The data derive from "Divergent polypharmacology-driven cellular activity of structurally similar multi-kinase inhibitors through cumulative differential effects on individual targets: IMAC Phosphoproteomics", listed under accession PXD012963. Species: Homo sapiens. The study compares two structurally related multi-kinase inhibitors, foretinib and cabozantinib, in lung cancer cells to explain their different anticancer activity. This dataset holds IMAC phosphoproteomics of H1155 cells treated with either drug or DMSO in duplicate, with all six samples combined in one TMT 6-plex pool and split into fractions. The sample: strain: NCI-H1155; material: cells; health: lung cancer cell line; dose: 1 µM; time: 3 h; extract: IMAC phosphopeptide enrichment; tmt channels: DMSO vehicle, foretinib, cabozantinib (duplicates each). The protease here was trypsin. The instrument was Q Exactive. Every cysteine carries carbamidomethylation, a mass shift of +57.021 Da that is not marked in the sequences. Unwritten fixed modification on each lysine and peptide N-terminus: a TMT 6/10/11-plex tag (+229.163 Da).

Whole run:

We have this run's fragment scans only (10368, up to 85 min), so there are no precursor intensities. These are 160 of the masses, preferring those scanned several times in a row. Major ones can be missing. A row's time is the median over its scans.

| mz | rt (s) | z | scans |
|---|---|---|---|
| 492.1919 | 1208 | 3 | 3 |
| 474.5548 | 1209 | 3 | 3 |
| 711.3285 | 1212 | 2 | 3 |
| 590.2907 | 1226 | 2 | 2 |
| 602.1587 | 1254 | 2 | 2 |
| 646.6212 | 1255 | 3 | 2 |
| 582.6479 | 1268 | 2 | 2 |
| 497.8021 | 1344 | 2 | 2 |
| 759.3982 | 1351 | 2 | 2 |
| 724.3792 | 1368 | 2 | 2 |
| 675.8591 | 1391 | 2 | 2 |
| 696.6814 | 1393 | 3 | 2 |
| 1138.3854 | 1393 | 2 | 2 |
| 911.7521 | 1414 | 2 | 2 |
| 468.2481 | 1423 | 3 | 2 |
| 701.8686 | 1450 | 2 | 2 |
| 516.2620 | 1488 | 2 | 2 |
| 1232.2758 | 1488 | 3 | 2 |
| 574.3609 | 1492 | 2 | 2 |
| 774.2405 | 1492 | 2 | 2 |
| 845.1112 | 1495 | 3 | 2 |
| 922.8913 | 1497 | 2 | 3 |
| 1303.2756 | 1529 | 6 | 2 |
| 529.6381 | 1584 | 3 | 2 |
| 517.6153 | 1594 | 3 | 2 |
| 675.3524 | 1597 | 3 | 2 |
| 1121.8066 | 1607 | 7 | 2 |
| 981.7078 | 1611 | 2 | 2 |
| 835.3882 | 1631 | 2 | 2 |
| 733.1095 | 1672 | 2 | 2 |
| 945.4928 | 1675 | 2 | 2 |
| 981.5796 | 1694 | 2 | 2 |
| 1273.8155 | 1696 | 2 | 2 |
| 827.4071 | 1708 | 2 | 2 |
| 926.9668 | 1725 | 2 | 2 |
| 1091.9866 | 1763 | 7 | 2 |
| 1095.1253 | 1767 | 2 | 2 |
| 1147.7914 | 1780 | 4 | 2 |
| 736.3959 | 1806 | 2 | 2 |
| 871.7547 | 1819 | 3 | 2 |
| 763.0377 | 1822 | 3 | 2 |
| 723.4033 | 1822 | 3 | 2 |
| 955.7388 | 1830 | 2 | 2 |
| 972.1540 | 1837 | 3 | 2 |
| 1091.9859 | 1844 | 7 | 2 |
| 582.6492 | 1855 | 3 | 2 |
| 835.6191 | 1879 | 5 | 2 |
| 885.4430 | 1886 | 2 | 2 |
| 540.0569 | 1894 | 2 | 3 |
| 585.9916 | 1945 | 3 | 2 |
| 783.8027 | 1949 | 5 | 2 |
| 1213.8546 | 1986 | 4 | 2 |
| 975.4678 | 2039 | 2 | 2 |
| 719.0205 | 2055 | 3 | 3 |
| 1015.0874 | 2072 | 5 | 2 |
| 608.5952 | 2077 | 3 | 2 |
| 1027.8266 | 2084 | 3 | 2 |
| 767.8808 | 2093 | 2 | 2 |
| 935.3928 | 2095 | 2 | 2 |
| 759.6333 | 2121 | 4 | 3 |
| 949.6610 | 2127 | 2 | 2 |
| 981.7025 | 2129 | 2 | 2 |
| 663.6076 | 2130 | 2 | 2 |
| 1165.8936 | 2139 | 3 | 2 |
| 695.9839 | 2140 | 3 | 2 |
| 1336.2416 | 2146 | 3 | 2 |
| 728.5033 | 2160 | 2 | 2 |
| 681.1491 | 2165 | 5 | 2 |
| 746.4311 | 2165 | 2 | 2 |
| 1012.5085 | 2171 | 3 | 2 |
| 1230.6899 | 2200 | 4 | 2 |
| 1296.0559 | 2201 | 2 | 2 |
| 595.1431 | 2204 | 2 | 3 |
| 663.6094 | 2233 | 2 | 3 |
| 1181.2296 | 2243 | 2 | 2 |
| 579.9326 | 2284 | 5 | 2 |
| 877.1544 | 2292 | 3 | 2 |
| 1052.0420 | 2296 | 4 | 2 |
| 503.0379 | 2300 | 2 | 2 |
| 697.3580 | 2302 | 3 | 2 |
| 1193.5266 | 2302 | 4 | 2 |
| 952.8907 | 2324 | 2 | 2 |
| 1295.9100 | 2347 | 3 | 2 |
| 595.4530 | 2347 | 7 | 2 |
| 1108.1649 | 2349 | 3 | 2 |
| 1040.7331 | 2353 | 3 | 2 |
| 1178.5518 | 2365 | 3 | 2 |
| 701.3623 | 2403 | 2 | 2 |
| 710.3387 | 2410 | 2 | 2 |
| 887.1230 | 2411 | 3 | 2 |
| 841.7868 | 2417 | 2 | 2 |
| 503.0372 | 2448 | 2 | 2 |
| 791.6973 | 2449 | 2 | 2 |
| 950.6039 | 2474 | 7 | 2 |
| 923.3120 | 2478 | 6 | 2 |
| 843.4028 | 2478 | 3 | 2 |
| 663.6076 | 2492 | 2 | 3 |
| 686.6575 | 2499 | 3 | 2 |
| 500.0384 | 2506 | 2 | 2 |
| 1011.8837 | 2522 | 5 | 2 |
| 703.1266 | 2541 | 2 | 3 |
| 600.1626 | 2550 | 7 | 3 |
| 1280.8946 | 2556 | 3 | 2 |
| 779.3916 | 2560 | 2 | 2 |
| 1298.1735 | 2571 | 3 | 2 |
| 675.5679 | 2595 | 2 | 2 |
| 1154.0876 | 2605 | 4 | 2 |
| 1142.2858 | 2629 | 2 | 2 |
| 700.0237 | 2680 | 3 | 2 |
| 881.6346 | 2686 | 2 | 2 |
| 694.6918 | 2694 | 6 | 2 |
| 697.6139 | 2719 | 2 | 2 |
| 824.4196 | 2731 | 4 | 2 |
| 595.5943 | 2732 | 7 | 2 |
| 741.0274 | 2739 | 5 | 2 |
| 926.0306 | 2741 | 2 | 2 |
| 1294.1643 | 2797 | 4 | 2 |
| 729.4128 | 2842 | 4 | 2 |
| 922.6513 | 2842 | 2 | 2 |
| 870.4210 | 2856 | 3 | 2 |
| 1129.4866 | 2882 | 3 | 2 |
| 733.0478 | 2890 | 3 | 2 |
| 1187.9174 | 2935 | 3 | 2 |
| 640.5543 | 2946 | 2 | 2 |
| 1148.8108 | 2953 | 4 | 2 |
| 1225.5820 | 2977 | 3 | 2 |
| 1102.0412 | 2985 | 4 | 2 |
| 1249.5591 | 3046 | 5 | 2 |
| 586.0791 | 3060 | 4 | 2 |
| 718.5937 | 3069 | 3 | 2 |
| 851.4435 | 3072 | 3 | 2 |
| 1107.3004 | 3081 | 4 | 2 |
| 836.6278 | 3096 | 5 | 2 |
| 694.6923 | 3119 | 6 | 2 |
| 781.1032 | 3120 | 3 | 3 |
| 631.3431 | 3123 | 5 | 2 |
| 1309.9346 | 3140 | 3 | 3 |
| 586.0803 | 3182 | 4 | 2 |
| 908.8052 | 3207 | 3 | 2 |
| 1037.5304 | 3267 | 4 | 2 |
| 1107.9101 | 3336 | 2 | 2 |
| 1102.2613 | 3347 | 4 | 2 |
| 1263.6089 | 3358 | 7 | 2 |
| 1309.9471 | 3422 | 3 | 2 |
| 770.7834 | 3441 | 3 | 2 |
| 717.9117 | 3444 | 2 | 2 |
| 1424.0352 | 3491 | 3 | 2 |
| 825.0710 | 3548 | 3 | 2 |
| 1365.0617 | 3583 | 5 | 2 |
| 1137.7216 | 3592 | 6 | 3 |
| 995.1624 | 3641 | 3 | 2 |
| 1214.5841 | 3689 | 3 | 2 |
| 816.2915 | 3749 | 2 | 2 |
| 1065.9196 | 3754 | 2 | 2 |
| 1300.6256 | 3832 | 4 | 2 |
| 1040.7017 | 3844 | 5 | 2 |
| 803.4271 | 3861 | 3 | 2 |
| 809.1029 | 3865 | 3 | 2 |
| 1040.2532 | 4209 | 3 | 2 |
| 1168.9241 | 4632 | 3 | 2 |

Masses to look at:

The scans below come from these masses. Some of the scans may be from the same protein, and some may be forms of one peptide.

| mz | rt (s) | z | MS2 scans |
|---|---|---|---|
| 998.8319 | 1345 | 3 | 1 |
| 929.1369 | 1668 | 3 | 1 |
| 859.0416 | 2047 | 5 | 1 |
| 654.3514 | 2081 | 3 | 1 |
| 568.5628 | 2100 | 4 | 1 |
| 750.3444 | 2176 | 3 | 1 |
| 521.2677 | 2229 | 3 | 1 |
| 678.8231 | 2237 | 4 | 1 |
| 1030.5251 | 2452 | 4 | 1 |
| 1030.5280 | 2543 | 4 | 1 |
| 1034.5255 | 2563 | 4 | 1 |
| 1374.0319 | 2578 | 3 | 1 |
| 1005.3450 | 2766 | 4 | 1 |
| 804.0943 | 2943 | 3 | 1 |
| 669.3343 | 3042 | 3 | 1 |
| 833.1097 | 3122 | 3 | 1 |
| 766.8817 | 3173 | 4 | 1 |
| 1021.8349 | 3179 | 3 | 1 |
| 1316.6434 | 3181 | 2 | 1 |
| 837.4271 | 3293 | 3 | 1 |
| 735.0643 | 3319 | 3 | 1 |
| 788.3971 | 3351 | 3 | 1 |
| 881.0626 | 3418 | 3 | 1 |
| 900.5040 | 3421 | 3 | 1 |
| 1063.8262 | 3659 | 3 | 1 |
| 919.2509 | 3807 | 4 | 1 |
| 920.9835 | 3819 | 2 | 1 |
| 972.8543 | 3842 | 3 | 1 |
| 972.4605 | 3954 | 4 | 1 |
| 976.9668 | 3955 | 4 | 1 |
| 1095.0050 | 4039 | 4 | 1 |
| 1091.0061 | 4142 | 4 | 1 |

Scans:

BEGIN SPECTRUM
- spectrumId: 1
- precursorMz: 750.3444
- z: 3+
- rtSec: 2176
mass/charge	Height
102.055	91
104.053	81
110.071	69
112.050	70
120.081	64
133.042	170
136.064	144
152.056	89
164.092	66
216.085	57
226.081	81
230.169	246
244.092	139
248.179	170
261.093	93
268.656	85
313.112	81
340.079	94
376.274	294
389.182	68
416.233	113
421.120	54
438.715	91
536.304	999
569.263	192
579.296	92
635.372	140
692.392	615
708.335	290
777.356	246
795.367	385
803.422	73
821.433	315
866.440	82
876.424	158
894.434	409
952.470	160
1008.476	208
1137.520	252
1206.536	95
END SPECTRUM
Peak identities: 376.274 -> y1 +K, 536.304 -> y2 +C, 268.656 -> y2 2+, 635.372 -> y3 +V, 692.392 -> y4 +G, 821.433 -> y5 +E, 952.470 -> y6 +M, 416.233 -> b2 +AD, 579.296 -> b3 +Y, 708.335 -> b4 +E, 795.367 -> b5 +S, 894.434 -> b6 +V, 1008.476 -> b7 +N, 1137.520 -> b8 +E, 803.422 -> y5-H2O, 777.356 -> b5-H2O, 876.424 -> b6-H2O, 866.440 -> a6, 226.081 -> int NE-H2O, 244.092 -> int NE, 421.120 -> int ECM, 102.055 -> Imm-E, 104.053 -> Imm-M, 133.042 -> Imm-C(cam), 230.169 -> intact tag
Best candidate: ADYESVNECMEGVCK
ID confidence: 99%

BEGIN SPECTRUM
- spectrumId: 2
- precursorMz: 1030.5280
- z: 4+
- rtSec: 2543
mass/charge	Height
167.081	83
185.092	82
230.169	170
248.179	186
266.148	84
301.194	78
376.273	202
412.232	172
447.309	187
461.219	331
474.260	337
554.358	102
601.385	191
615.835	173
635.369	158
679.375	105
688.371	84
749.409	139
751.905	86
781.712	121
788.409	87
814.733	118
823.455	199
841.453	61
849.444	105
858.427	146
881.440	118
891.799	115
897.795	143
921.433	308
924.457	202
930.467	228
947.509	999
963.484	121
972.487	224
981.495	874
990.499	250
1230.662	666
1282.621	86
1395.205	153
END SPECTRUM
Peak identities: 376.273 -> y1 +K, 447.309 -> y2 +A, 635.369 -> y4 +GM, 749.409 -> y5 +N, 947.509 -> y7 +PT, 474.260 -> y7 2+, 1230.662 -> y10 +PSV, 615.835 -> y10 2+, 921.433 -> b6, 461.219 -> b6 2+, 688.371 -> b8 2+ +PK, 858.427 -> b20 3+, 963.484 -> b23 3+ +SEV, 554.358 -> b3-H3PO4, 823.455 -> b6-H3PO4, 412.232 -> b6-H3PO4 2+, 679.375 -> b8-H2O 2+, 167.081 -> int SP-H2O, 185.092 -> int SP, 230.169 -> intact tag
Best candidate: RVS[Phospho]GPDPKPGSNCSPAQSVLSEVPSVPTNGMAK via the M+1 peak
ID confidence: 65%
Also possible: RVS[Phospho]GPDPKPGSN[Deamidated]CSPAQSVLSEVPSVPTNGMAK (prob. 20%); RVS[Phospho]GPDPKPGSNCSPAQ[Deamidated]SVLSEVPSVPTNGMAK (prob. 5%)
The 1 Da shift has two readings: isotope or deamidation.

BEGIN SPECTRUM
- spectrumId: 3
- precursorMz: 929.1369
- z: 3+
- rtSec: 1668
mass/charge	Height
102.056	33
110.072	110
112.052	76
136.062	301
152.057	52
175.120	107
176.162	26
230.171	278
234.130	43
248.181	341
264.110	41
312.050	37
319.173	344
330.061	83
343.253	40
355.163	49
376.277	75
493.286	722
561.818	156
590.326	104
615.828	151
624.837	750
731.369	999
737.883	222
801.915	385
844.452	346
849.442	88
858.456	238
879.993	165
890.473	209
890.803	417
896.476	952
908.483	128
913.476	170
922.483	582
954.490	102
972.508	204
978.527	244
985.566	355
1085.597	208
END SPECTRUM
Peak identities: 175.120 -> y1 +R, 319.173 -> y3 +SG, 731.369 -> y7, 844.452 -> y8 +I, 972.508 -> y9 +Q, 1085.597 -> y10 +L, 985.566 -> b7, 493.286 -> b7 2+, 561.818 -> b8 2+ +H, 590.326 -> b9 2+ +G, 624.837 -> b10-H3PO4 2+, 737.883 -> b12-H3PO4 2+, 801.915 -> b13-H3PO4 2+, 858.456 -> b14-H3PO4 2+, 922.483 -> b15-H3PO4 2+, 896.476 -> precursor-H3PO4 3+, 355.163 -> int PEQ, 102.056 -> Imm-E, 110.072 -> Imm-H, 230.171 -> intact tag
Best candidate: ARVVNTDHGS[Phospho]PEQLQIPVTDSGR
ID confidence: 99%

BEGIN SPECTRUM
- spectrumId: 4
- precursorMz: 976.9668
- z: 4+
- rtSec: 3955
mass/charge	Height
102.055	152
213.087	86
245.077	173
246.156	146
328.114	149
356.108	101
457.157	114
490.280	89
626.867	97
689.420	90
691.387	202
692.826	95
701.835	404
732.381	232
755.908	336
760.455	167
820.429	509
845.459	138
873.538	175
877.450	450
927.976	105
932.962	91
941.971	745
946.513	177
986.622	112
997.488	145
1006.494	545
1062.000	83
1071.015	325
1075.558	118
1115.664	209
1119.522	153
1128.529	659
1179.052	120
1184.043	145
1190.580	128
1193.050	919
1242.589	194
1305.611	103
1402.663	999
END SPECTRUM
Peak identities: 246.156 -> y2 +AR, 490.280 -> y4 +MI, 732.381 -> y6 +NQ, 845.459 -> y7 +L, 946.513 -> y8 +T, 1075.558 -> y9 +E, 1190.580 -> y10 +D, 1305.611 -> y11 +D, 689.420 -> b4, 760.455 -> b5 +A, 873.538 -> b6 +I, 986.622 -> b7 +L, 1115.664 -> b8 +E, 626.867 -> b9 2+ +H, 691.387 -> b10 2+ +E, 755.908 -> b11 2+ +E, 820.429 -> b12 2+ +E, 877.450 -> b13 2+ +N, 941.971 -> b14 2+ +E, 1006.494 -> b15 2+ +E, 1071.015 -> b16 2+ +E, 1128.529 -> b17 2+ +D, 1193.050 -> b18 2+ +E, 1242.589 -> b19 2+ +V, 932.962 -> b14-H2O 2+, 997.488 -> b15-H2O 2+, 1119.522 -> b17-H2O 2+, 1184.043 -> b18-H2O 2+, 245.077 -> int ED, 102.055 -> Imm-E
Best candidate: AFLQAILEHEEENEEEDEVP[Oxidation]DDETLNQMIAR via the M+3 peak
ID confidence: 99%

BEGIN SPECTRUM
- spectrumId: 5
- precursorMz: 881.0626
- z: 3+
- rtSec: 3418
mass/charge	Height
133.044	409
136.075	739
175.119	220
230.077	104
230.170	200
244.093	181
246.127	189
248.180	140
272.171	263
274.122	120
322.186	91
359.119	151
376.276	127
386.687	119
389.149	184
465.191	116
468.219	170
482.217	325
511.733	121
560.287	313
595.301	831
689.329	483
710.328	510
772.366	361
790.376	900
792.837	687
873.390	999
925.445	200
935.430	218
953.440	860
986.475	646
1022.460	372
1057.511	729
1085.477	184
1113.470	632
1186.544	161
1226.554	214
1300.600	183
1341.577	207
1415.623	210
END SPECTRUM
Peak identities: 175.119 -> y1 +R, 322.186 -> y2 +F, 482.217 -> y3 +C, 595.301 -> y4 +I, 710.328 -> y5 +D, 873.390 -> y6 +Y, 986.475 -> y7 +L, 1057.511 -> y8 +A, 1186.544 -> y9 +E, 1300.600 -> y10 +N, 1415.623 -> y11 +D, 560.287 -> b3 +NTD, 689.329 -> b4 +E, 790.376 -> b5 +T, 953.440 -> b6 +Y, 1113.470 -> b7 +C, 1226.554 -> b8 +I, 1341.577 -> b9 +D, 465.191 -> y3-NH3, 772.366 -> b5-H2O, 935.430 -> b6-H2O, 925.445 -> a6, 1085.477 -> a7, 230.077 -> int DN, 244.093 -> int NE, 246.127 -> int CI-CO, 274.122 -> int CI, 359.119 -> int DNE, 389.149 -> int CID, 133.044 -> Imm-C(cam), 136.075 -> Imm-Y, 230.170 -> intact tag
Best candidate: NTDETYCIDNEALYDICFR
ID confidence: 99%

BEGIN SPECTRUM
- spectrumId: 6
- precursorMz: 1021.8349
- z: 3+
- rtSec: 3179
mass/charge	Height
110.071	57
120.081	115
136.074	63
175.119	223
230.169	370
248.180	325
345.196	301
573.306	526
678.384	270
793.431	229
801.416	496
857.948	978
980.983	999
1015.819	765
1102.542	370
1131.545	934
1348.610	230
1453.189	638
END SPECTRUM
Peak identities: 175.119 -> y1 +R, 678.384 -> y8 2+, 793.431 -> y10 2+ +TE, 857.948 -> y11 2+ +E, 980.983 -> y13 2+ +MD, 1131.545 -> y16 2+ +SVD, 345.196 -> b1 +D, 573.306 -> b3 +ID, 801.416 -> b5 +LD, 1102.542 -> b8 +SVD, 1348.610 -> b10 +MD, 1015.819 -> precursor-NH3 3+, 120.081 -> Imm-F, 136.074 -> Imm-Y, 230.169 -> intact tag
Best candidate: DIDLDSVDMDETEREVEYFKR via the M+1 peak
ID confidence: 90%

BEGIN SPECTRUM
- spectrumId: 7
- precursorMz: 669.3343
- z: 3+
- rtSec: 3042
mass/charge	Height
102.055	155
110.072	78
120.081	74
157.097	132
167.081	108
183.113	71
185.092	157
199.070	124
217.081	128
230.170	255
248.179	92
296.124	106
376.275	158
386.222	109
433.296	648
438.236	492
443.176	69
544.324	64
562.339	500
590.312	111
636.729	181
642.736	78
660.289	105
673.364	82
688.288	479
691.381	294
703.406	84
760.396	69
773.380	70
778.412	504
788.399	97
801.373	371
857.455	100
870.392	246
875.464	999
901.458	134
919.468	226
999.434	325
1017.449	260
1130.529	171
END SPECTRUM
Peak identities: 376.275 -> y1 +K, 433.296 -> y2 +G, 562.339 -> y3 +E, 691.381 -> y4 +E, 778.412 -> y5 +S, 875.464 -> y6 +P, 438.236 -> y6 2+, 688.288 -> b4, 801.373 -> b5 +I, 1017.449 -> b7 +SE, 1130.529 -> b8 +L, 544.324 -> y3-H2O, 673.364 -> y4-H2O, 760.396 -> y5-H2O, 857.455 -> y6-H2O, 386.222 -> b2-H3PO4, 590.312 -> b4-H3PO4, 870.392 -> b6-H2O, 919.468 -> b7-H3PO4, 999.434 -> b7-H2O, 660.289 -> a4, 773.380 -> a5, 157.097 -> int PS-CO, 167.081 -> int PS-H2O, 185.092 -> int PS, 199.070 -> int SE-H2O, 217.081 -> int SE, 443.176 -> int PSEE, 102.055 -> Imm-E, 120.081 -> Imm-F, 230.170 -> intact tag
Best candidate: SS[Phospho]GFISELPSEEGK via the M+1 peak
ID confidence: 60%
Also possible: S[Phospho]SGFISELPSEEGK via the M+1 peak (prob. 35%)
Same sequence; the site is what is uncertain.

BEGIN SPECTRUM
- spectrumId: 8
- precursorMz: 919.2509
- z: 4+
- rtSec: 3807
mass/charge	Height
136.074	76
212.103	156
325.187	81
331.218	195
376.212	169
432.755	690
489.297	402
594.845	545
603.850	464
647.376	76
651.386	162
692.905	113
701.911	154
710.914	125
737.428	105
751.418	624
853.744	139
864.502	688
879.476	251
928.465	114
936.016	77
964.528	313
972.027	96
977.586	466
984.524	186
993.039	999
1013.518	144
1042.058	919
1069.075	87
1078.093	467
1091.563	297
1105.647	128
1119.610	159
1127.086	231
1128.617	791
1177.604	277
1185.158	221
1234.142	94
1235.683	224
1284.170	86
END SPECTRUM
Peak identities: 928.465 -> y15 2+, 1013.518 -> y17 2+ +GI, 1091.563 -> y19 2+ +VG, 1127.086 -> y20 2+ +A, 1177.604 -> y21 2+ +T, 1234.142 -> y22 2+ +L, 331.218 -> b1 +T, 751.418 -> b5, 864.502 -> b6 +L, 977.586 -> b7 +L, 1105.647 -> b8 +Q, 879.476 -> y15-H3PO4 2+, 936.016 -> y16-H3PO4 2+, 964.528 -> y17-H3PO4 2+, 993.039 -> y18-H3PO4 2+, 1078.093 -> y20-H3PO4 2+, 1128.617 -> y21-H3PO4 2+, 1185.158 -> y22-H3PO4 2+, 1235.683 -> y23-H3PO4 2+, 647.376 -> int PPPELL
Best candidate: TPPPELLQTLTAVGGIGQLTAAKEES[Phospho]GGRSR via the M+1 peak
ID confidence: 40%
Also possible: TPPPELLQTLTAVGGIGQLTAAKEESGGRS[Phospho]R via the M+1 peak (prob. 35%); TPPPELLQTLTAVGGIGQLT[Phospho]AAKEESGGRSR via the M+1 peak (prob. 15%)
Same sequence; the site is what is uncertain.

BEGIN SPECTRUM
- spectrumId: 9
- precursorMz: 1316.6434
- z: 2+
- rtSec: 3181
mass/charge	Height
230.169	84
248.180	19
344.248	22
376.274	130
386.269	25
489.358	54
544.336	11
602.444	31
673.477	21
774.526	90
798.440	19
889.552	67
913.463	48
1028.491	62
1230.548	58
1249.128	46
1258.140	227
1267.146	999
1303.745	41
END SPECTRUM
Peak identities: 376.274 -> y1 +K, 489.358 -> y2 +I, 602.444 -> y3 +L, 673.477 -> y4 +A, 774.526 -> y5 +T, 889.552 -> y6 +D, 1303.745 -> y9 +IWD, 386.269 -> b1 +R, 544.336 -> b3 +GT, 798.440 -> b6-H3PO4, 913.463 -> b7-H3PO4, 1028.491 -> b8-H3PO4, 1230.548 -> b10-H3PO4, 1267.146 -> precursor-H3PO4 2+, 230.169 -> intact tag
Best candidate: RGTGQS[Phospho]DDSDIWDDTALIK via the M+1 peak
ID confidence: 90%

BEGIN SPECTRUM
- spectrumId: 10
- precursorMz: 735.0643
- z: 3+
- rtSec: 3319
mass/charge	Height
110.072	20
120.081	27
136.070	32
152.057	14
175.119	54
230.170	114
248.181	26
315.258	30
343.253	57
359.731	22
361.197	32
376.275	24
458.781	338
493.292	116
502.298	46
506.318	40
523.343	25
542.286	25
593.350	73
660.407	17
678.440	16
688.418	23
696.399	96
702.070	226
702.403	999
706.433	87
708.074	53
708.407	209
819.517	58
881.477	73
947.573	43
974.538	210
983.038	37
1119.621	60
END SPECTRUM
Peak identities: 175.119 -> y1 +R, 361.197 -> y2 +W, 359.731 -> y3 2+ +K, 458.781 -> y5 2+ +PT, 542.286 -> y6 2+ +S[Phospho], 343.253 -> b1 +L, 506.318 -> b2 +Y, 593.350 -> b3 +S, 706.433 -> b4 +I, 819.517 -> b5 +L, 947.573 -> b6 +Q, 1119.621 -> b8 +GD, 493.292 -> y6-H3PO4 2+, 881.477 -> y13-H3PO4 2+, 688.418 -> b4-H2O, 315.258 -> a1, 678.440 -> a4, 702.070 -> precursor-H3PO4 3+, 230.170 -> intact tag, 702.403 -> precursor-H3PO4 3+ 13C
Best candidate: LYSILQGDS[Phospho]PTKWR via the M+1 peak
ID confidence: 80%
Also possible: LYSILQGDSPT[Phospho]KWR via the M+1 peak (prob. 15%)
Same sequence; the site is what is uncertain.

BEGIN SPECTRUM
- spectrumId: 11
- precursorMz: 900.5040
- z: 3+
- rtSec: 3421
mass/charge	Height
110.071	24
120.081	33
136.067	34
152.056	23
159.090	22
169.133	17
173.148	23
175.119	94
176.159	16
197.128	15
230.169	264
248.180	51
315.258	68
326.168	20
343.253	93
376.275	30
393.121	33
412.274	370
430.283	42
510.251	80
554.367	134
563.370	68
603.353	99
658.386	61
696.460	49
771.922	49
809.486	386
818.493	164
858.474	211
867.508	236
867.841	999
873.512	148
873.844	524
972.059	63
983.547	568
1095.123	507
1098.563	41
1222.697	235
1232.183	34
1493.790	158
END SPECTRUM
Peak identities: 175.119 -> y1 +R, 658.386 -> y5, 983.547 -> y8 +PVE, 1493.790 -> y13, 1095.123 -> y17 2+, 343.253 -> b1 +I, 510.251 -> b2 +S[Phospho], 603.353 -> b6 2+, 858.474 -> b11 2+, 412.274 -> b2-H3PO4, 554.367 -> b6-H3PO4 2+, 809.486 -> b11-H3PO4 2+, 972.059 -> b14-H3PO4 2+, 315.258 -> a1, 867.508 -> precursor-H3PO4 3+, 169.133 -> int PV-CO, 197.128 -> int PV, 326.168 -> int LDP, 696.460 -> int PIQK, 230.169 -> intact tag, 867.841 -> precursor-H3PO4 3+ 13C
Best candidate: IS[Phospho]PIQKPQGLDPVEILQER via the M+1 peak
ID confidence: 90%

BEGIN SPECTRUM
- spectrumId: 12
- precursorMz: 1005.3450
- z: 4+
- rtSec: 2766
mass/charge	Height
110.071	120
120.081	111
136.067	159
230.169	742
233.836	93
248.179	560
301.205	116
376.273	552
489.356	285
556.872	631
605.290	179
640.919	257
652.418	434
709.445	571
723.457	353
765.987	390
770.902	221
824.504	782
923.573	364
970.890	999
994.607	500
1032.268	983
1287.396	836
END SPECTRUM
Peak identities: 376.273 -> y1 +K, 489.356 -> y2 +L, 652.418 -> y3 +Y, 723.457 -> y4 +A, 824.504 -> y5 +T, 923.573 -> y6 +V, 994.607 -> y7 +A, 301.205 -> b1 +A, 556.872 -> b6 2+, 640.919 -> b8 2+ +PA, 709.445 -> b9 2+ +H, 765.987 -> b10 2+ +I, 110.071 -> Imm-H, 230.169 -> intact tag
Best candidate: ALEVIKPAHILQEKEEQHQLAVTAYLK via the M+2 peak
ID confidence: 65%
Also possible: ALEVIKPAHILQEKEEQ[Deamidated]HQLAVTAYLK via the M+1 peak (prob. 10%); ALEVIKPAHILQ[Deamidated]EKEEQHQLAVTAYLK via the M+1 peak (prob. 10%); ALEVIKPAHILQEKEEQHQ[Deamidated]LAVTAYLK via the M+1 peak (prob. 10%)
The 1 Da shift has two readings: isotope or deamidation.

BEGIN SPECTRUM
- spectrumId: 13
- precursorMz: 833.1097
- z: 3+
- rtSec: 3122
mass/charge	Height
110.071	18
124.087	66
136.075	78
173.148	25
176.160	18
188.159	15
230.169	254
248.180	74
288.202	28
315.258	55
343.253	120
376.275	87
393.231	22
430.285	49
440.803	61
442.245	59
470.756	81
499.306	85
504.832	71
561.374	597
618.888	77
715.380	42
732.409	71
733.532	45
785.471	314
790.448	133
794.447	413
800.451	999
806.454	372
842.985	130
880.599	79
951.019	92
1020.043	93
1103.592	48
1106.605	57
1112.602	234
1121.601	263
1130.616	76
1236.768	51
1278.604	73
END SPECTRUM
Peak identities: 376.275 -> y1 +K, 733.532 -> y2 +K, 880.599 -> y3 +F, 440.803 -> y3 2+, 504.832 -> y4 2+ +Q, 561.374 -> y5 2+ +L, 1236.768 -> y6 +D, 618.888 -> y6 2+, 785.471 -> y9 2+ +GYI, 842.985 -> y10 2+ +D, 951.019 -> y12 2+ +TD, 343.253 -> b1 +L, 430.285 -> b2 +S, 499.306 -> b3-H3PO4, 715.380 -> b5-H3PO4, 1278.604 -> b10-H3PO4, 315.258 -> a1, 800.451 -> precursor-H3PO4 3+, 136.075 -> Imm-Y, 230.169 -> intact tag
Best candidate: LSS[Phospho]TDDGYIDLQFKK
ID confidence: 95%

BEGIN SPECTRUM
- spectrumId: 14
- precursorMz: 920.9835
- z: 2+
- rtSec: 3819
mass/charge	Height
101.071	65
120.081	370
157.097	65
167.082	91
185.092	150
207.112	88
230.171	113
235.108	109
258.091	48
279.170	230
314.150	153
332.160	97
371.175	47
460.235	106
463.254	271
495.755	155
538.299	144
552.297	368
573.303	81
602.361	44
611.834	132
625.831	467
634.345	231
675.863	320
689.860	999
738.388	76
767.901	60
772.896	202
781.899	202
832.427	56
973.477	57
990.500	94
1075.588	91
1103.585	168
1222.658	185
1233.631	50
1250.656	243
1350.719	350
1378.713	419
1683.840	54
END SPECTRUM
Peak identities: 279.170 -> y2 +FL, 463.254 -> y4 +PS, 738.388 -> y6 +FQ, 990.500 -> b6, 495.755 -> b6 2+, 1103.585 -> b7 +L, 552.297 -> b7 2+, 1250.656 -> b8 +F, 625.831 -> b8 2+, 1378.713 -> b9 +Q, 689.860 -> b9 2+, 781.899 -> b11 2+ +PS, 573.303 -> y5-H2O, 973.477 -> b6-NH3, 1233.631 -> b8-NH3, 772.896 -> b11-H2O 2+, 1075.588 -> a7, 1222.658 -> a8, 1350.719 -> a9, 157.097 -> int PS-CO, 167.082 -> int PS-H2O, 185.092 -> int PS, 207.112 -> int SF-CO, 235.108 -> int SF, 258.091 -> int CP, 314.150 -> int PSF-H2O, 332.160 -> int PSF, 101.071 -> Imm-Q, 120.081 -> Imm-F, 230.171 -> intact tag
Best candidate: FRCPEALFQPSFL
ID confidence: 85%

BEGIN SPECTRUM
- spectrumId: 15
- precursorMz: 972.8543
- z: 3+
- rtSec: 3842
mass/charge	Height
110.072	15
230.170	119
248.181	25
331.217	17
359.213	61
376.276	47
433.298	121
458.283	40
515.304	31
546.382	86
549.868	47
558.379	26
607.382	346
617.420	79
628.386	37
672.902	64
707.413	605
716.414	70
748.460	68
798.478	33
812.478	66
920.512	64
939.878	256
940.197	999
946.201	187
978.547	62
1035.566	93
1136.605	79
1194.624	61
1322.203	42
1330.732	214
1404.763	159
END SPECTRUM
Peak identities: 376.276 -> y1 +K, 433.298 -> y2 +G, 546.382 -> y3 +L, 617.420 -> y4 +A, 748.460 -> y5 +M, 978.547 -> y7 +TE, 1194.624 -> y9 +SE, 1404.763 -> y11 +PL, 359.213 -> b1 +E, 458.283 -> b2 +V, 515.304 -> b3 +G, 628.386 -> b4 +L, 549.868 -> b6 2+ +LK, 607.382 -> b7 2+ +D, 672.902 -> b8 2+ +M, 707.413 -> b9-H3PO4 2+, 812.478 -> b11-H3PO4 2+, 920.512 -> b13-H3PO4 2+, 1035.566 -> b15-H3PO4 2+, 1136.605 -> b17-H3PO4 2+, 331.217 -> a1, 230.170 -> intact tag
Best candidate: EVGLLKDMS[Phospho]PLSETEMALGK via the M+1 peak
ID confidence: 99%

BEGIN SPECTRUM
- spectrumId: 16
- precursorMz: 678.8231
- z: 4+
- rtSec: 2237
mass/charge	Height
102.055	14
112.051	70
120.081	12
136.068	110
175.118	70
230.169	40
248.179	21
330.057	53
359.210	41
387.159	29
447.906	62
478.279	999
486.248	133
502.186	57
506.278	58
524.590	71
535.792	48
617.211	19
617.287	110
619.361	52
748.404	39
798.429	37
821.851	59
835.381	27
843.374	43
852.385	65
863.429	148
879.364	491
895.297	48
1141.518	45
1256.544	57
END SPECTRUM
Peak identities: 175.118 -> y1 +R, 478.279 -> y5 2+, 535.792 -> y6 2+ +D, 447.906 -> y8 3+ +RD, 486.248 -> y9 3+ +D, 524.590 -> y10 3+ +D, 617.287 -> y12 3+ +YD, 359.210 -> b1 +E, 506.278 -> b2 +F, 619.361 -> b3 +L, 748.404 -> b4 +E, 863.429 -> b5 +D, 1141.518 -> b7 +YD, 1256.544 -> b8 +D, 821.851 -> b11 2+ +DRD, 879.364 -> b12 2+ +D, 835.381 -> y11-NH3 2+, 387.159 -> int DDR, 502.186 -> int DDDR, 102.055 -> Imm-E, 120.081 -> Imm-F, 230.169 -> intact tag
Best candidate: EFLEDYDDDRDDPKYYR
ID confidence: 99%

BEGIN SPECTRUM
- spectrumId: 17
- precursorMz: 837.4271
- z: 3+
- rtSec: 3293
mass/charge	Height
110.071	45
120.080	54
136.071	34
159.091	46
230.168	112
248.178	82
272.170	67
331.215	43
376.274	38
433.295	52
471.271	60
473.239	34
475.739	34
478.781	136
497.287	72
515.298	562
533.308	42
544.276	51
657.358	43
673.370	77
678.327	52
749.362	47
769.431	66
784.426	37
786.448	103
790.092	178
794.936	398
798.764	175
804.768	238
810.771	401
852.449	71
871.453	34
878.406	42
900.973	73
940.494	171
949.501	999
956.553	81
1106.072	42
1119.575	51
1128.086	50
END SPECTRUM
Peak identities: 272.170 -> y2 +PR, 786.448 -> y7, 956.553 -> y9 +GL, 478.781 -> y9 2+, 673.370 -> y12 2+ +LFE, 794.936 -> y15 2+ +SGV, 852.449 -> y16 2+ +D, 900.973 -> y17 2+ +P, 949.501 -> y18 2+ +P, 331.215 -> b1 +T, 769.431 -> y7-NH3, 940.494 -> y18-H2O 2+, 515.298 -> b3-H3PO4, 804.768 -> precursor-H3PO4 3+, 120.080 -> Imm-F, 230.168 -> intact tag
Best candidate: TTT[Phospho]PPDSGVLFEGLGISTRPR
ID confidence: 85%
Also possible: TT[Phospho]TPPDSGVLFEGLGISTRPR (prob. 5%)
Same sequence; the site is what is uncertain.

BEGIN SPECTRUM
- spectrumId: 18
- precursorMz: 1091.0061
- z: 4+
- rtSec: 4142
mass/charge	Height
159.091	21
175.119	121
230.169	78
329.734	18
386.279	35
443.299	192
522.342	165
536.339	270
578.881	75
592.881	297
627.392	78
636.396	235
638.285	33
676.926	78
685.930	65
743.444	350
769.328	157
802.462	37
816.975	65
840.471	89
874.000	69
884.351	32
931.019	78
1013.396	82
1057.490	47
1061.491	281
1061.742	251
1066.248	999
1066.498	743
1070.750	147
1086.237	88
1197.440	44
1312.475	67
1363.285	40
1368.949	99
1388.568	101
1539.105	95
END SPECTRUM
Peak identities: 175.119 -> y1 +R, 638.285 -> y5, 769.328 -> y6 +M, 884.351 -> y7 +D, 1013.396 -> y8 +E, 329.734 -> b2 2+ +AK, 386.279 -> b3 2+ +L, 443.299 -> b4 2+ +N, 536.339 -> b5 2+ +W, 592.881 -> b6 2+ +L, 636.396 -> b7 2+ +S, 685.930 -> b8 2+ +V, 743.444 -> b9 2+ +D, 816.975 -> b10 2+ +F, 874.000 -> b11 2+ +N, 931.019 -> b12 2+ +N, 840.471 -> b15 3+ +WKD, 1197.440 -> y10-H3PO4, 1312.475 -> y11-H3PO4, 1388.568 -> y20-H3PO4 2+, 627.392 -> b7-H2O 2+, 676.926 -> b8-H2O 2+, 1086.237 -> precursor-NH3 4+, 159.091 -> Imm-W, 230.169 -> intact tag
Best candidate: AKLNWLSVDFNNWKDWEDDS[Phospho]DEDMSNFDR via the M+2 peak
ID confidence: 98%

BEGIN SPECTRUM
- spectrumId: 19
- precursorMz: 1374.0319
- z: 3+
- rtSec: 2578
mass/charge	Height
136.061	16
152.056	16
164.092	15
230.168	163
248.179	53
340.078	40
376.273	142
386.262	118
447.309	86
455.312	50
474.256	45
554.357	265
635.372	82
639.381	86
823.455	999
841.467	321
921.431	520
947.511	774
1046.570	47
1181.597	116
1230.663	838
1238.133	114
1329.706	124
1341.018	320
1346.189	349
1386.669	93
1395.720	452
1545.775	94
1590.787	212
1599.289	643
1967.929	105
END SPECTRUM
Peak identities: 376.273 -> y1 +K, 447.309 -> y2 +A, 635.372 -> y4 +GM, 947.511 -> y7 +PTN, 474.256 -> y7 2+, 1046.570 -> y8 +V, 1230.663 -> y10 +PS, 921.431 -> b6, 554.357 -> b3-H3PO4, 823.455 -> b6-H3PO4, 639.381 -> b8-H3PO4 2+, 1346.189 -> b22-H3PO4 2+, 1386.669 -> b22-NH3 2+, 1395.720 -> b23-H3PO4 2+, 455.312 -> int PK, 230.168 -> intact tag
Best candidate: RVS[Phospho]GPDPKPGSNCSPAQSVLSEVPSVPTNGMAK via the M+2 peak
ID confidence: 80%
Also possible: RVSGPDPKPGSNCS[Phospho]PAQSVLSEVPSVPTNGMAK via the M+2 peak (prob. 5%)
Same sequence; the site is what is uncertain.

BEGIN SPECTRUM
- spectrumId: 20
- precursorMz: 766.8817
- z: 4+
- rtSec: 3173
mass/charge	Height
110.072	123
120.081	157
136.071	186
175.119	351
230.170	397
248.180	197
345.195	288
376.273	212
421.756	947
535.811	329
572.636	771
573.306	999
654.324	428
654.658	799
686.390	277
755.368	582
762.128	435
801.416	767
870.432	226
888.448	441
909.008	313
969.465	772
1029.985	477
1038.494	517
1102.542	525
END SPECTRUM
Peak identities: 175.119 -> y1 +R, 421.756 -> y4 2+ +YFK, 535.811 -> y6 2+ +VE, 654.324 -> y13 3+, 1038.494 -> y14 2+ +D, 345.195 -> b1 +D, 573.306 -> b3 +ID, 686.390 -> b4 +L, 801.416 -> b5 +D, 888.448 -> b6 +S, 1102.542 -> b8 +VD, 1029.985 -> y14-NH3 2+, 870.432 -> b6-H2O, 762.128 -> precursor-NH3 4+, 120.081 -> Imm-F, 230.170 -> intact tag, 654.658 -> y13 3+ 13C
Best candidate: DIDLDSVDMDETEREVEYFKR via the M+2 peak
ID confidence: 99%

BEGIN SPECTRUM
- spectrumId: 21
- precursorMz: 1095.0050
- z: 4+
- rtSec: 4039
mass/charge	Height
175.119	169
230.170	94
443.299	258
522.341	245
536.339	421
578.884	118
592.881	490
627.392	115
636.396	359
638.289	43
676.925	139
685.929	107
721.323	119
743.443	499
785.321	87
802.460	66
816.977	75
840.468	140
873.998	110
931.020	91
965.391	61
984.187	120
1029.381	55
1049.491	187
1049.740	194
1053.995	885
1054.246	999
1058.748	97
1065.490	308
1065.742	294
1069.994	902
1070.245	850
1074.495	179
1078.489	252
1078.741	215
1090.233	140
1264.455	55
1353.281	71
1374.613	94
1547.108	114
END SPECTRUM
Peak identities: 175.119 -> y1 +R, 638.289 -> y5, 785.321 -> y6 +M[Oxidation], 443.299 -> b4 2+, 536.339 -> b5 2+ +W, 592.881 -> b6 2+ +L, 636.396 -> b7 2+ +S, 685.929 -> b8 2+ +V, 743.443 -> b9 2+ +D, 816.977 -> b10 2+ +F, 873.998 -> b11 2+ +N, 931.020 -> b12 2+ +N, 840.468 -> b15 3+ +WKD, 721.323 -> y6-CH4SO, 965.391 -> y8-CH4SO, 627.392 -> b7-H2O 2+, 676.925 -> b8-H2O 2+, 230.170 -> intact tag
Best candidate: AKLNWLSVDFNNWKDWEDDS[Phospho]DEDM[Oxidation]SNFDR via the M+2 peak
ID confidence: 95%

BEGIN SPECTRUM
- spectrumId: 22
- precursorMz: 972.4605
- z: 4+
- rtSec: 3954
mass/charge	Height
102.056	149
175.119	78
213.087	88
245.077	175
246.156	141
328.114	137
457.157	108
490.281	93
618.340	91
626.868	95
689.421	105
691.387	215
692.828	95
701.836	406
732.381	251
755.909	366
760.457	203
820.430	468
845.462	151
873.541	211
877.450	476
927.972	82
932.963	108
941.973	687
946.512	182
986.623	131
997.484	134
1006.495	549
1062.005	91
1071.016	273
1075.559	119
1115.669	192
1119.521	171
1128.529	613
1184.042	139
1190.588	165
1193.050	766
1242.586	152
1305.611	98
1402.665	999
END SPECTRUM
Peak identities: 175.119 -> y1 +R, 246.156 -> y2 +A, 490.281 -> y4 +MI, 618.340 -> y5 +Q, 732.381 -> y6 +N, 845.462 -> y7 +L, 946.512 -> y8 +T, 1075.559 -> y9 +E, 1190.588 -> y10 +D, 1305.611 -> y11 +D, 1402.665 -> y12 +P, 701.836 -> y12 2+, 689.421 -> b4, 760.457 -> b5 +A, 873.541 -> b6 +I, 986.623 -> b7 +L, 1115.669 -> b8 +E, 626.868 -> b9 2+ +H, 691.387 -> b10 2+ +E, 755.909 -> b11 2+ +E, 820.430 -> b12 2+ +E, 877.450 -> b13 2+ +N, 941.973 -> b14 2+ +E, 1006.495 -> b15 2+ +E, 1071.016 -> b16 2+ +E, 1128.529 -> b17 2+ +D, 1193.050 -> b18 2+ +E, 1242.586 -> b19 2+ +V, 692.828 -> y12-H2O 2+, 932.963 -> b14-H2O 2+, 997.484 -> b15-H2O 2+, 1062.005 -> b16-H2O 2+, 1119.521 -> b17-H2O 2+, 1184.042 -> b18-H2O 2+, 213.087 -> int PD, 245.077 -> int ED, 328.114 -> int PDD, 457.157 -> int PDDE, 102.056 -> Imm-E
Best candidate: AFLQAILEHEEENEEEDEVPDDETLNQMIAR via the M+1 peak
ID confidence: 99%

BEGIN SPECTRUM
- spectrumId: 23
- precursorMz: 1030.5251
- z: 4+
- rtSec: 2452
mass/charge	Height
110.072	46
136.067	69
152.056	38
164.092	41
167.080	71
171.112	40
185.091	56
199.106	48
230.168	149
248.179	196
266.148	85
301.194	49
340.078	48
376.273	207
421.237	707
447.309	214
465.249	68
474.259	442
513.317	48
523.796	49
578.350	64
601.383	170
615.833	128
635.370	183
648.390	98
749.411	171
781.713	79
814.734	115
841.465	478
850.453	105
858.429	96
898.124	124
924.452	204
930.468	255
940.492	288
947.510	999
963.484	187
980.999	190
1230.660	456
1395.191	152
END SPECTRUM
Peak identities: 376.273 -> y1 +K, 447.309 -> y2 +A, 578.350 -> y3 +M, 635.370 -> y4 +G, 749.411 -> y5 +N, 850.453 -> y6 +T, 947.510 -> y7 +P, 474.259 -> y7 2+, 523.796 -> y8 2+ +V, 1230.660 -> y10 +PS, 615.833 -> y10 2+, 841.465 -> b6, 421.237 -> b6 2+, 648.390 -> b8 2+ +PK, 858.429 -> b20 3+, 963.484 -> b23 3+ +SEV, 465.249 -> y7-H2O 2+, 940.492 -> b14-H3PO4 2+, 167.080 -> int PS-H2O, 171.112 -> int PT-CO, 185.091 -> int PS, 199.106 -> int PT, 230.168 -> intact tag
Best candidate: RVSGPDPKPGSNCS[Phospho]PAQSVLSEVPSVPTNGMAK via the M+1 peak
ID confidence: 70%
Also possible: RVSGPDPKPGS[Phospho]NCSPAQSVLSEVPSVPTNGMAK via the M+1 peak (prob. 10%)
Same sequence; the site is what is uncertain.

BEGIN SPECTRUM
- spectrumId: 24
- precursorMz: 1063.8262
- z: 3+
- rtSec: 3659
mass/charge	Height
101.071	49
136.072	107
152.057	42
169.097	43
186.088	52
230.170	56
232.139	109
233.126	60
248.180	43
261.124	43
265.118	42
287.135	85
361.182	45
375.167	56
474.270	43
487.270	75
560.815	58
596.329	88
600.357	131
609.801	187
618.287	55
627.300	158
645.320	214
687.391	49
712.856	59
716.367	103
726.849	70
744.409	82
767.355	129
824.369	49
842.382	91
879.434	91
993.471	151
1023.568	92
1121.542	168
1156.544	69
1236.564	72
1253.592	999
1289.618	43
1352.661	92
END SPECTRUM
Peak identities: 232.139 -> y2 +GR, 361.182 -> y3 +E, 474.270 -> y4 +L, 716.367 -> y6 +NQ, 879.434 -> y7 +Y, 993.471 -> y8 +N, 1156.544 -> y9 +Y, 1253.592 -> y10 +P, 627.300 -> y10 2+, 1352.661 -> y11 +V, 842.382 -> b6, 1236.564 -> y10-NH3, 618.287 -> y10-H2O 2+, 487.270 -> b3-H3PO4, 600.357 -> b4-H3PO4, 687.391 -> b5-H3PO4, 767.355 -> b5-H2O, 744.409 -> b6-H3PO4, 824.369 -> b6-H2O, 1121.542 -> b9-H3PO4, 1289.618 -> b11-H3PO4, 169.097 -> int PA, 186.088 -> int GQ, 261.124 -> int PY, 265.118 -> int YT, 287.135 -> int TGQ, 375.167 -> int PYN, 101.071 -> Imm-Q, 230.170 -> intact tag
Best candidate: TSS[Phospho]ISGPLS[Phospho]PAYTGQVPYNYNQLEGR via the M+1 peak
ID confidence: 40%
Also possible: T[Phospho]SSISGPLS[Phospho]PAYTGQVPYNYNQLEGR via the M+1 peak (prob. 30%); TS[Phospho]SISGPLS[Phospho]PAYTGQVPYNYNQLEGR via the M+1 peak (prob. 30%)
Same sequence; the site is what is uncertain.

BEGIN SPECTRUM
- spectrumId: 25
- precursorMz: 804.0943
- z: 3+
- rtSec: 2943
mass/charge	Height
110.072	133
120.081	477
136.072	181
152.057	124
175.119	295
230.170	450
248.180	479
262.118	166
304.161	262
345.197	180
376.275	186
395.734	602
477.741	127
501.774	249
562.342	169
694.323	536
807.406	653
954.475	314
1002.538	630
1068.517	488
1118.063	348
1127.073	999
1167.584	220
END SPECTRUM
Peak identities: 175.119 -> y1 +R, 304.161 -> y2 +E, 395.734 -> y4 2+ +KE, 1002.538 -> y6 +PD, 501.774 -> y6 2+, 345.197 -> b1 +D, 694.323 -> b4 +YGE, 807.406 -> b5 +I, 954.475 -> b6 +F, 1068.517 -> b7 +N, 1167.584 -> b8 +V, 262.118 -> int FN, 120.081 -> Imm-F, 230.170 -> intact tag
Best candidate: DYGEIFNVQLPDKEER
ID confidence: 99%

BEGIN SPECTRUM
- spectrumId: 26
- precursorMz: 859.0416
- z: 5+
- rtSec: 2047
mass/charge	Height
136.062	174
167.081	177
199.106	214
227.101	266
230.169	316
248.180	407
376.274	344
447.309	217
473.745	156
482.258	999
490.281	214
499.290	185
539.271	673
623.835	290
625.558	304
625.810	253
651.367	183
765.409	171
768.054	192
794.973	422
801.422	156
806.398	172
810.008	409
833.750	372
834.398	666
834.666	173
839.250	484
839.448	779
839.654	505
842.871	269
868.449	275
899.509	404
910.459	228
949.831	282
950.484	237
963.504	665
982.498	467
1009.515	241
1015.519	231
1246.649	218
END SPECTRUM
Peak identities: 376.274 -> y1 +K, 447.309 -> y2 +A, 651.367 -> y4 +GM[Oxidation], 765.409 -> y5 +N, 963.504 -> y7 +PT, 482.258 -> y7 2+, 1246.649 -> y10 +PSV, 623.835 -> y10 2+, 539.271 -> b7 2+, 768.054 -> b17 3+, 910.459 -> b21 3+, 982.498 -> b23 3+ +SE, 1015.519 -> b24 3+ +V, 899.509 -> y7-CH4SO, 473.745 -> y7-NH3 2+, 490.281 -> b7-H3PO4 2+, 839.250 -> precursor-H3PO4 5+, 199.106 -> int PT, 230.169 -> intact tag, 839.448 -> precursor-H3PO4 5+ 13C, 839.654 -> precursor-H3PO4 5+ 13C2
Best candidate: RRVS[Phospho]GPDPKPGSNCSPAQSVLSEVPSVPTNGM[Oxidation]AK via the M+1 peak
ID confidence: 35%
Also possible: RRVS[Phospho]GPDPKPGSN[Deamidated]CSPAQSVLSEVPSVPTNGM[Oxidation]AK (prob. 20%); RRVSGPDPKPGSNCS[Phospho]PAQSVLSEVPSVPTNGM[Oxidation]AK via the M+1 peak (prob. 20%); RRVS[Phospho]GPDPKPGSNCSPAQ[Deamidated]SVLSEVPSVPTNGM[Oxidation]AK (prob. 5%)

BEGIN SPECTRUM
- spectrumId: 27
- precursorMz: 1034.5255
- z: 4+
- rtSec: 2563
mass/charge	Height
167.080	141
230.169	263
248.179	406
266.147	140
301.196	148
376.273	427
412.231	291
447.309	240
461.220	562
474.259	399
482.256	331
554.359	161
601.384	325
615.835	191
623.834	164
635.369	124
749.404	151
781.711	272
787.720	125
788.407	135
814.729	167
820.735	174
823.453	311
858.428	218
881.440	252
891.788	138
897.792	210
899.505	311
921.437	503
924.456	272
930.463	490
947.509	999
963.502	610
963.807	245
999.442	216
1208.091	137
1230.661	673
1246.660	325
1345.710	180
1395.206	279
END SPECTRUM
Peak identities: 376.273 -> y1 +K, 447.309 -> y2 +A, 635.369 -> y4 +GM, 947.509 -> y7 +PTN, 474.259 -> y7 2+, 1230.661 -> y10 +PSV, 615.835 -> y10 2+, 921.437 -> b6, 461.220 -> b6 2+, 554.359 -> b3-H3PO4, 823.453 -> b6-H3PO4, 412.231 -> b6-H3PO4 2+, 482.256 -> int PSVPT, 230.169 -> intact tag
Best candidate: RVS[Phospho]GPDPKP[Oxidation]GSNCSPAQSVLSEVPSVPTNGMAK via the M+1 peak
ID confidence: 70%

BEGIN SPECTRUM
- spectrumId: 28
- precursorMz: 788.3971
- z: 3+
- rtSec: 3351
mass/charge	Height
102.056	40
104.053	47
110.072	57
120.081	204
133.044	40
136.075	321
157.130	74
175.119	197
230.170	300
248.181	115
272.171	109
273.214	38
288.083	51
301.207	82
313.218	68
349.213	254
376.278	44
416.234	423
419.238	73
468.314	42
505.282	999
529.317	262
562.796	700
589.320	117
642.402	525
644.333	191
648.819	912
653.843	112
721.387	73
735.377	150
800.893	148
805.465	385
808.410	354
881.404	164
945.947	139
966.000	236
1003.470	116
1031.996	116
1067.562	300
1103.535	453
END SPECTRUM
Peak identities: 175.119 -> y1 +R, 272.171 -> y2 +P, 419.238 -> y3 +F, 505.282 -> y8 2+, 562.796 -> y9 2+ +D, 648.819 -> y11 2+ +GD, 1031.996 -> y17 2+, 301.207 -> b1 +A, 416.234 -> b2 +D, 529.317 -> b3 +I, 642.402 -> b4 +L, 805.465 -> b5 +Y, 1067.562 -> b7 +FD, 808.410 -> y6-NH3, 273.214 -> a1, 288.083 -> int DGD, 120.081 -> Imm-F, 136.075 -> Imm-Y, 230.170 -> intact tag
Best candidate: ADILYFDGDDAISYRFPR
ID confidence: 99%

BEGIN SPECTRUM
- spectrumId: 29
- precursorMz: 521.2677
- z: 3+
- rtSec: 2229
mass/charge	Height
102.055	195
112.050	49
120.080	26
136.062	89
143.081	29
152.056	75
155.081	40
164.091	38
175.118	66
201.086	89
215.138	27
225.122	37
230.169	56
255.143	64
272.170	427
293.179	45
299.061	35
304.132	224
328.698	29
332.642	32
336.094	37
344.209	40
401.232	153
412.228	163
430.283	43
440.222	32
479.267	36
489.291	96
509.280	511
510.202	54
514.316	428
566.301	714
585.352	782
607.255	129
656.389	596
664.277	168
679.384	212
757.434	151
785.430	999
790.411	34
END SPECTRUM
Peak identities: 175.118 -> y1 +R, 272.170 -> y2 +P, 510.202 -> y4 +AS[Phospho], 607.255 -> y5 +P, 304.132 -> y5 2+, 664.277 -> y6 +G, 332.642 -> y6 2+, 344.209 -> b1 +N, 401.232 -> b2 +G, 514.316 -> b3 +L, 585.352 -> b4 +A, 656.389 -> b5 +A, 785.430 -> b6 +E, 255.143 -> y2-NH3, 412.228 -> y4-H3PO4, 509.280 -> y5-H3PO4, 566.301 -> y6-H3PO4, 679.384 -> y7-H3PO4, 757.434 -> a6, 143.081 -> int AA, 155.081 -> int GP, 201.086 -> int AE, 336.094 -> int PAS[Phospho], 102.055 -> Imm-E, 230.169 -> intact tag
Best candidate: NGLAAELGPAS[Phospho]PR
ID confidence: 99%

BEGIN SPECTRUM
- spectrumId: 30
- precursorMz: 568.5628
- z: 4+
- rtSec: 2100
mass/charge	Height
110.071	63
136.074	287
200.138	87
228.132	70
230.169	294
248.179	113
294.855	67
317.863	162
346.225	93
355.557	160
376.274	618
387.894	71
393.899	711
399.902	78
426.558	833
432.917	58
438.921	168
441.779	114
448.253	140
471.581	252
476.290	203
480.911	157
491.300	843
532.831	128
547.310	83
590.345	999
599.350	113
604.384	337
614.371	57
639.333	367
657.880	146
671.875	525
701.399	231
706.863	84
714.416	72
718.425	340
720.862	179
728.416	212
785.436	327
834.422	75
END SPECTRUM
Peak identities: 376.274 -> y1 +K, 491.300 -> y2 +D, 604.384 -> y3 +L, 718.425 -> y4 +N, 441.779 -> b4 2+, 294.855 -> b4 3+, 639.333 -> b7 2+ +S[Phospho]LD, 426.558 -> b7 3+, 720.862 -> b8 2+ +Y, 480.911 -> b8 3+, 834.422 -> b10 2+ +LN, 701.399 -> y4-NH3, 476.290 -> b5-H3PO4 2+, 532.831 -> b6-H3PO4 2+, 590.345 -> b7-H3PO4 2+, 671.875 -> b8-H3PO4 2+, 728.416 -> b9-H3PO4 2+, 785.436 -> b10-H3PO4 2+, 200.138 -> int LN-CO, 228.132 -> int LN, 110.071 -> Imm-H, 136.074 -> Imm-Y, 230.169 -> intact tag
Best candidate: AHSKS[Phospho]LDYLNLDK
ID confidence: 85%
Also possible: AHS[Phospho]KSLDYLNLDK (prob. 10%)
Same sequence; the site is what is uncertain.

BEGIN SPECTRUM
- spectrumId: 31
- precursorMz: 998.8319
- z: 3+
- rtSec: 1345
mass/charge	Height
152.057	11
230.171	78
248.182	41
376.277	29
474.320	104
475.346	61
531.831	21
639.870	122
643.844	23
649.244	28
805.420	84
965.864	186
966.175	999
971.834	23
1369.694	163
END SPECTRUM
Peak identities: 376.277 -> y1 +K, 475.346 -> y2 +V, 474.320 -> y4 2+ +KD, 531.831 -> y5 2+ +D, 639.870 -> y7 2+ +SE, 805.420 -> y10 2+ +SED, 643.844 -> b8-H3PO4 2+, 230.171 -> intact tag
Best candidate: SGKNS[Phospho]QEDSEDSEDKDVK via the M+1 peak
ID confidence: 50%
Also possible: S[Phospho]GKNSQEDSEDSEDKDVK via the M+1 peak (prob. 35%)
Same sequence; the site is what is uncertain.

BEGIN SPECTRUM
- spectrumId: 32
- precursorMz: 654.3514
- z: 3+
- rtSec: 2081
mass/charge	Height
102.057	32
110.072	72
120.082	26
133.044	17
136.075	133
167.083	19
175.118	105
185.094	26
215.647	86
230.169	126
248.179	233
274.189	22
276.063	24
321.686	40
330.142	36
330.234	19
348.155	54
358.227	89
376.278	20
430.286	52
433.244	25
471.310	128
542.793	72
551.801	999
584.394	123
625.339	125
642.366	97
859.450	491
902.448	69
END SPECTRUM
Peak identities: 175.118 -> y1 +R, 274.189 -> y2 +V, 430.286 -> y3 +R, 215.647 -> y3 2+, 642.366 -> y5 +PD, 321.686 -> y5 2+, 551.801 -> y9 2+, 358.227 -> b1 +Q, 471.310 -> b2 +L, 584.394 -> b3 +I, 859.450 -> b5 +CD, 625.339 -> y5-NH3, 542.793 -> y9-H2O 2+, 330.234 -> a1, 276.063 -> int CD, 330.142 -> int PSY-H2O, 348.155 -> int PSY, 136.075 -> Imm-Y, 230.169 -> intact tag
Best candidate: QLICDPSYIPDRVR
ID confidence: 99%

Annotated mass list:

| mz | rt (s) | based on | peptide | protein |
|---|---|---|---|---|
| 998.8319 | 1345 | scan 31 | SGKNS[Phospho]QEDSEDSEDKDVK via the M+1 peak (site uncertain) | NUCKS1 |
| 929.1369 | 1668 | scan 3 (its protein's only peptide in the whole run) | ARVVNTDHGS[Phospho]PEQLQIPVTDSGR | SDE2 (rests on one peptide) |
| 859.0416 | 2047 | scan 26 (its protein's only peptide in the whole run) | RRVS[Phospho]GPDPKPGSNCSPAQSVLSEVPSVPTNGM[Oxidation]AK via the M+1 peak (only a guess) | UBA1, if the peptide is right (rests on one peptide) |
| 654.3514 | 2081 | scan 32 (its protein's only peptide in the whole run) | QLICDPSYIPDRVR | GDI1 (rests on one peptide) |
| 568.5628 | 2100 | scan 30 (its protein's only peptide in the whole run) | AHSKS[Phospho]LDYLNLDK (site uncertain) | MACIR (rests on one peptide) |
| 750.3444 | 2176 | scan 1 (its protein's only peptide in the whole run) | ADYESVNECMEGVCK | ERH (rests on one peptide) |
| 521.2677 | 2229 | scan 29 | NGLAAELGPAS[Phospho]PR | SGPP1 |
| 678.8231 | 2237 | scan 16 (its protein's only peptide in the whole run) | EFLEDYDDDRDDPKYYR | RBM25 (rests on one peptide) |
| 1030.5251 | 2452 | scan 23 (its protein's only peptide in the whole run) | RVSGPDPKPGSNCS[Phospho]PAQSVLSEVPSVPTNGMAK via the M+1 peak (site uncertain) | UBA1 (rests on one peptide) |
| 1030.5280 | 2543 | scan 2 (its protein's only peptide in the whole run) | RVS[Phospho]GPDPKPGSNCSPAQSVLSEVPSVPTNGMAK via the M+1 peak (uncertain) | UBA1 (rests on one peptide) |
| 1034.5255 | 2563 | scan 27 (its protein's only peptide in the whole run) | RVS[Phospho]GPDPKP[Oxidation]GSNCSPAQSVLSEVPSVPTNGMAK via the M+1 peak (uncertain) | UBA1, if the peptide is right (rests on one peptide) |
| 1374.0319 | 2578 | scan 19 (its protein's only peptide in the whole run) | RVS[Phospho]GPDPKPGSNCSPAQSVLSEVPSVPTNGMAK via the M+2 peak (site uncertain) | UBA1 (rests on one peptide) |
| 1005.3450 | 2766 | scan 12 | ALEVIKPAHILQEKEEQHQLAVTAYLK via the M+2 peak (uncertain) | EIF3A |
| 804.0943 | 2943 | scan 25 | DYGEIFNVQLPDKEER | ATAD2 |
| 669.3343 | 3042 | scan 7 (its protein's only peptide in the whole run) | SS[Phospho]GFISELPSEEGK via the M+1 peak (site uncertain) | CARMIL1 (rests on one peptide) |
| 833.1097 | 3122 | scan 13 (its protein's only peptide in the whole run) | LSS[Phospho]TDDGYIDLQFKK | TMEM230 (rests on one peptide) |
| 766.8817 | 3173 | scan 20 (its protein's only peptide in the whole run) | DIDLDSVDMDETEREVEYFKR via the M+2 peak | FAM193A (rests on one peptide) |
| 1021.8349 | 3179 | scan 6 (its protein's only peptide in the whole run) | DIDLDSVDMDETEREVEYFKR via the M+1 peak | FAM193A (rests on one peptide) |
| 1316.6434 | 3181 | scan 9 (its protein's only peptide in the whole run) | RGTGQS[Phospho]DDSDIWDDTALIK via the M+1 peak | SMN1 (rests on one peptide) |
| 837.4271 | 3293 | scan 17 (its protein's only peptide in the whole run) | TTT[Phospho]PPDSGVLFEGLGISTRPR (site uncertain) | TOPORS (rests on one peptide) |
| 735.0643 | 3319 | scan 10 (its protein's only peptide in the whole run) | LYSILQGDS[Phospho]PTKWR via the M+1 peak (site uncertain) | U2SURP (rests on one peptide) |
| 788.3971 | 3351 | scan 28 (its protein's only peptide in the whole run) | ADILYFDGDDAISYRFPR | CNTNAP1 (rests on one peptide) |
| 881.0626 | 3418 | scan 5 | NTDETYCIDNEALYDICFR | TUBB3 (or a close relative) |
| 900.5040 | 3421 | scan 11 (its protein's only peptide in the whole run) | IS[Phospho]PIQKPQGLDPVEILQER via the M+1 peak | SMARCA2 (rests on one peptide) |
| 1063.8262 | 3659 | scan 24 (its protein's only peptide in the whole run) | TSS[Phospho]ISGPLS[Phospho]PAYTGQVPYNYNQLEGR via the M+1 peak (site uncertain) | SPTBN1 (rests on one peptide) |
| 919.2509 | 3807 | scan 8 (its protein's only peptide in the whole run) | TPPPELLQTLTAVGGIGQLTAAKEES[Phospho]GGRSR via the M+1 peak (site uncertain) | HTT (rests on one peptide) |
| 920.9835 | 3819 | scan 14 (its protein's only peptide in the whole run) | FRCPEALFQPSFL | ACTG1 (or a close relative) (rests on one peptide) |
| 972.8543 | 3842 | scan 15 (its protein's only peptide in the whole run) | EVGLLKDMS[Phospho]PLSETEMALGK via the M+1 peak | MAP4 (rests on one peptide) |
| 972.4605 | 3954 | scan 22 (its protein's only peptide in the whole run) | AFLQAILEHEEENEEEDEVPDDETLNQMIAR via the M+1 peak | SMARCA2 (rests on one peptide) |
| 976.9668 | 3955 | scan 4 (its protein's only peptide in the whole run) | AFLQAILEHEEENEEEDEVP[Oxidation]DDETLNQMIAR via the M+3 peak | SMARCA2 (rests on one peptide) |
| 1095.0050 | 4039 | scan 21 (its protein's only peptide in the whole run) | AKLNWLSVDFNNWKDWEDDS[Phospho]DEDM[Oxidation]SNFDR via the M+2 peak | PTGES3 (rests on one peptide) |
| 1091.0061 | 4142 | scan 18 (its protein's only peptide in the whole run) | AKLNWLSVDFNNWKDWEDDS[Phospho]DEDMSNFDR via the M+2 peak | PTGES3 (rests on one peptide) |

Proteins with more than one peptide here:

- Scans 4, 11 and 22: 2 peptides of SWI/SNF-related matrix-associated actin-dependent regulator of chromatin subfamily A member 2 (SMARCA2, P51531). These scans cover residues 328-346 and 1215-1245 of its 1590 residues.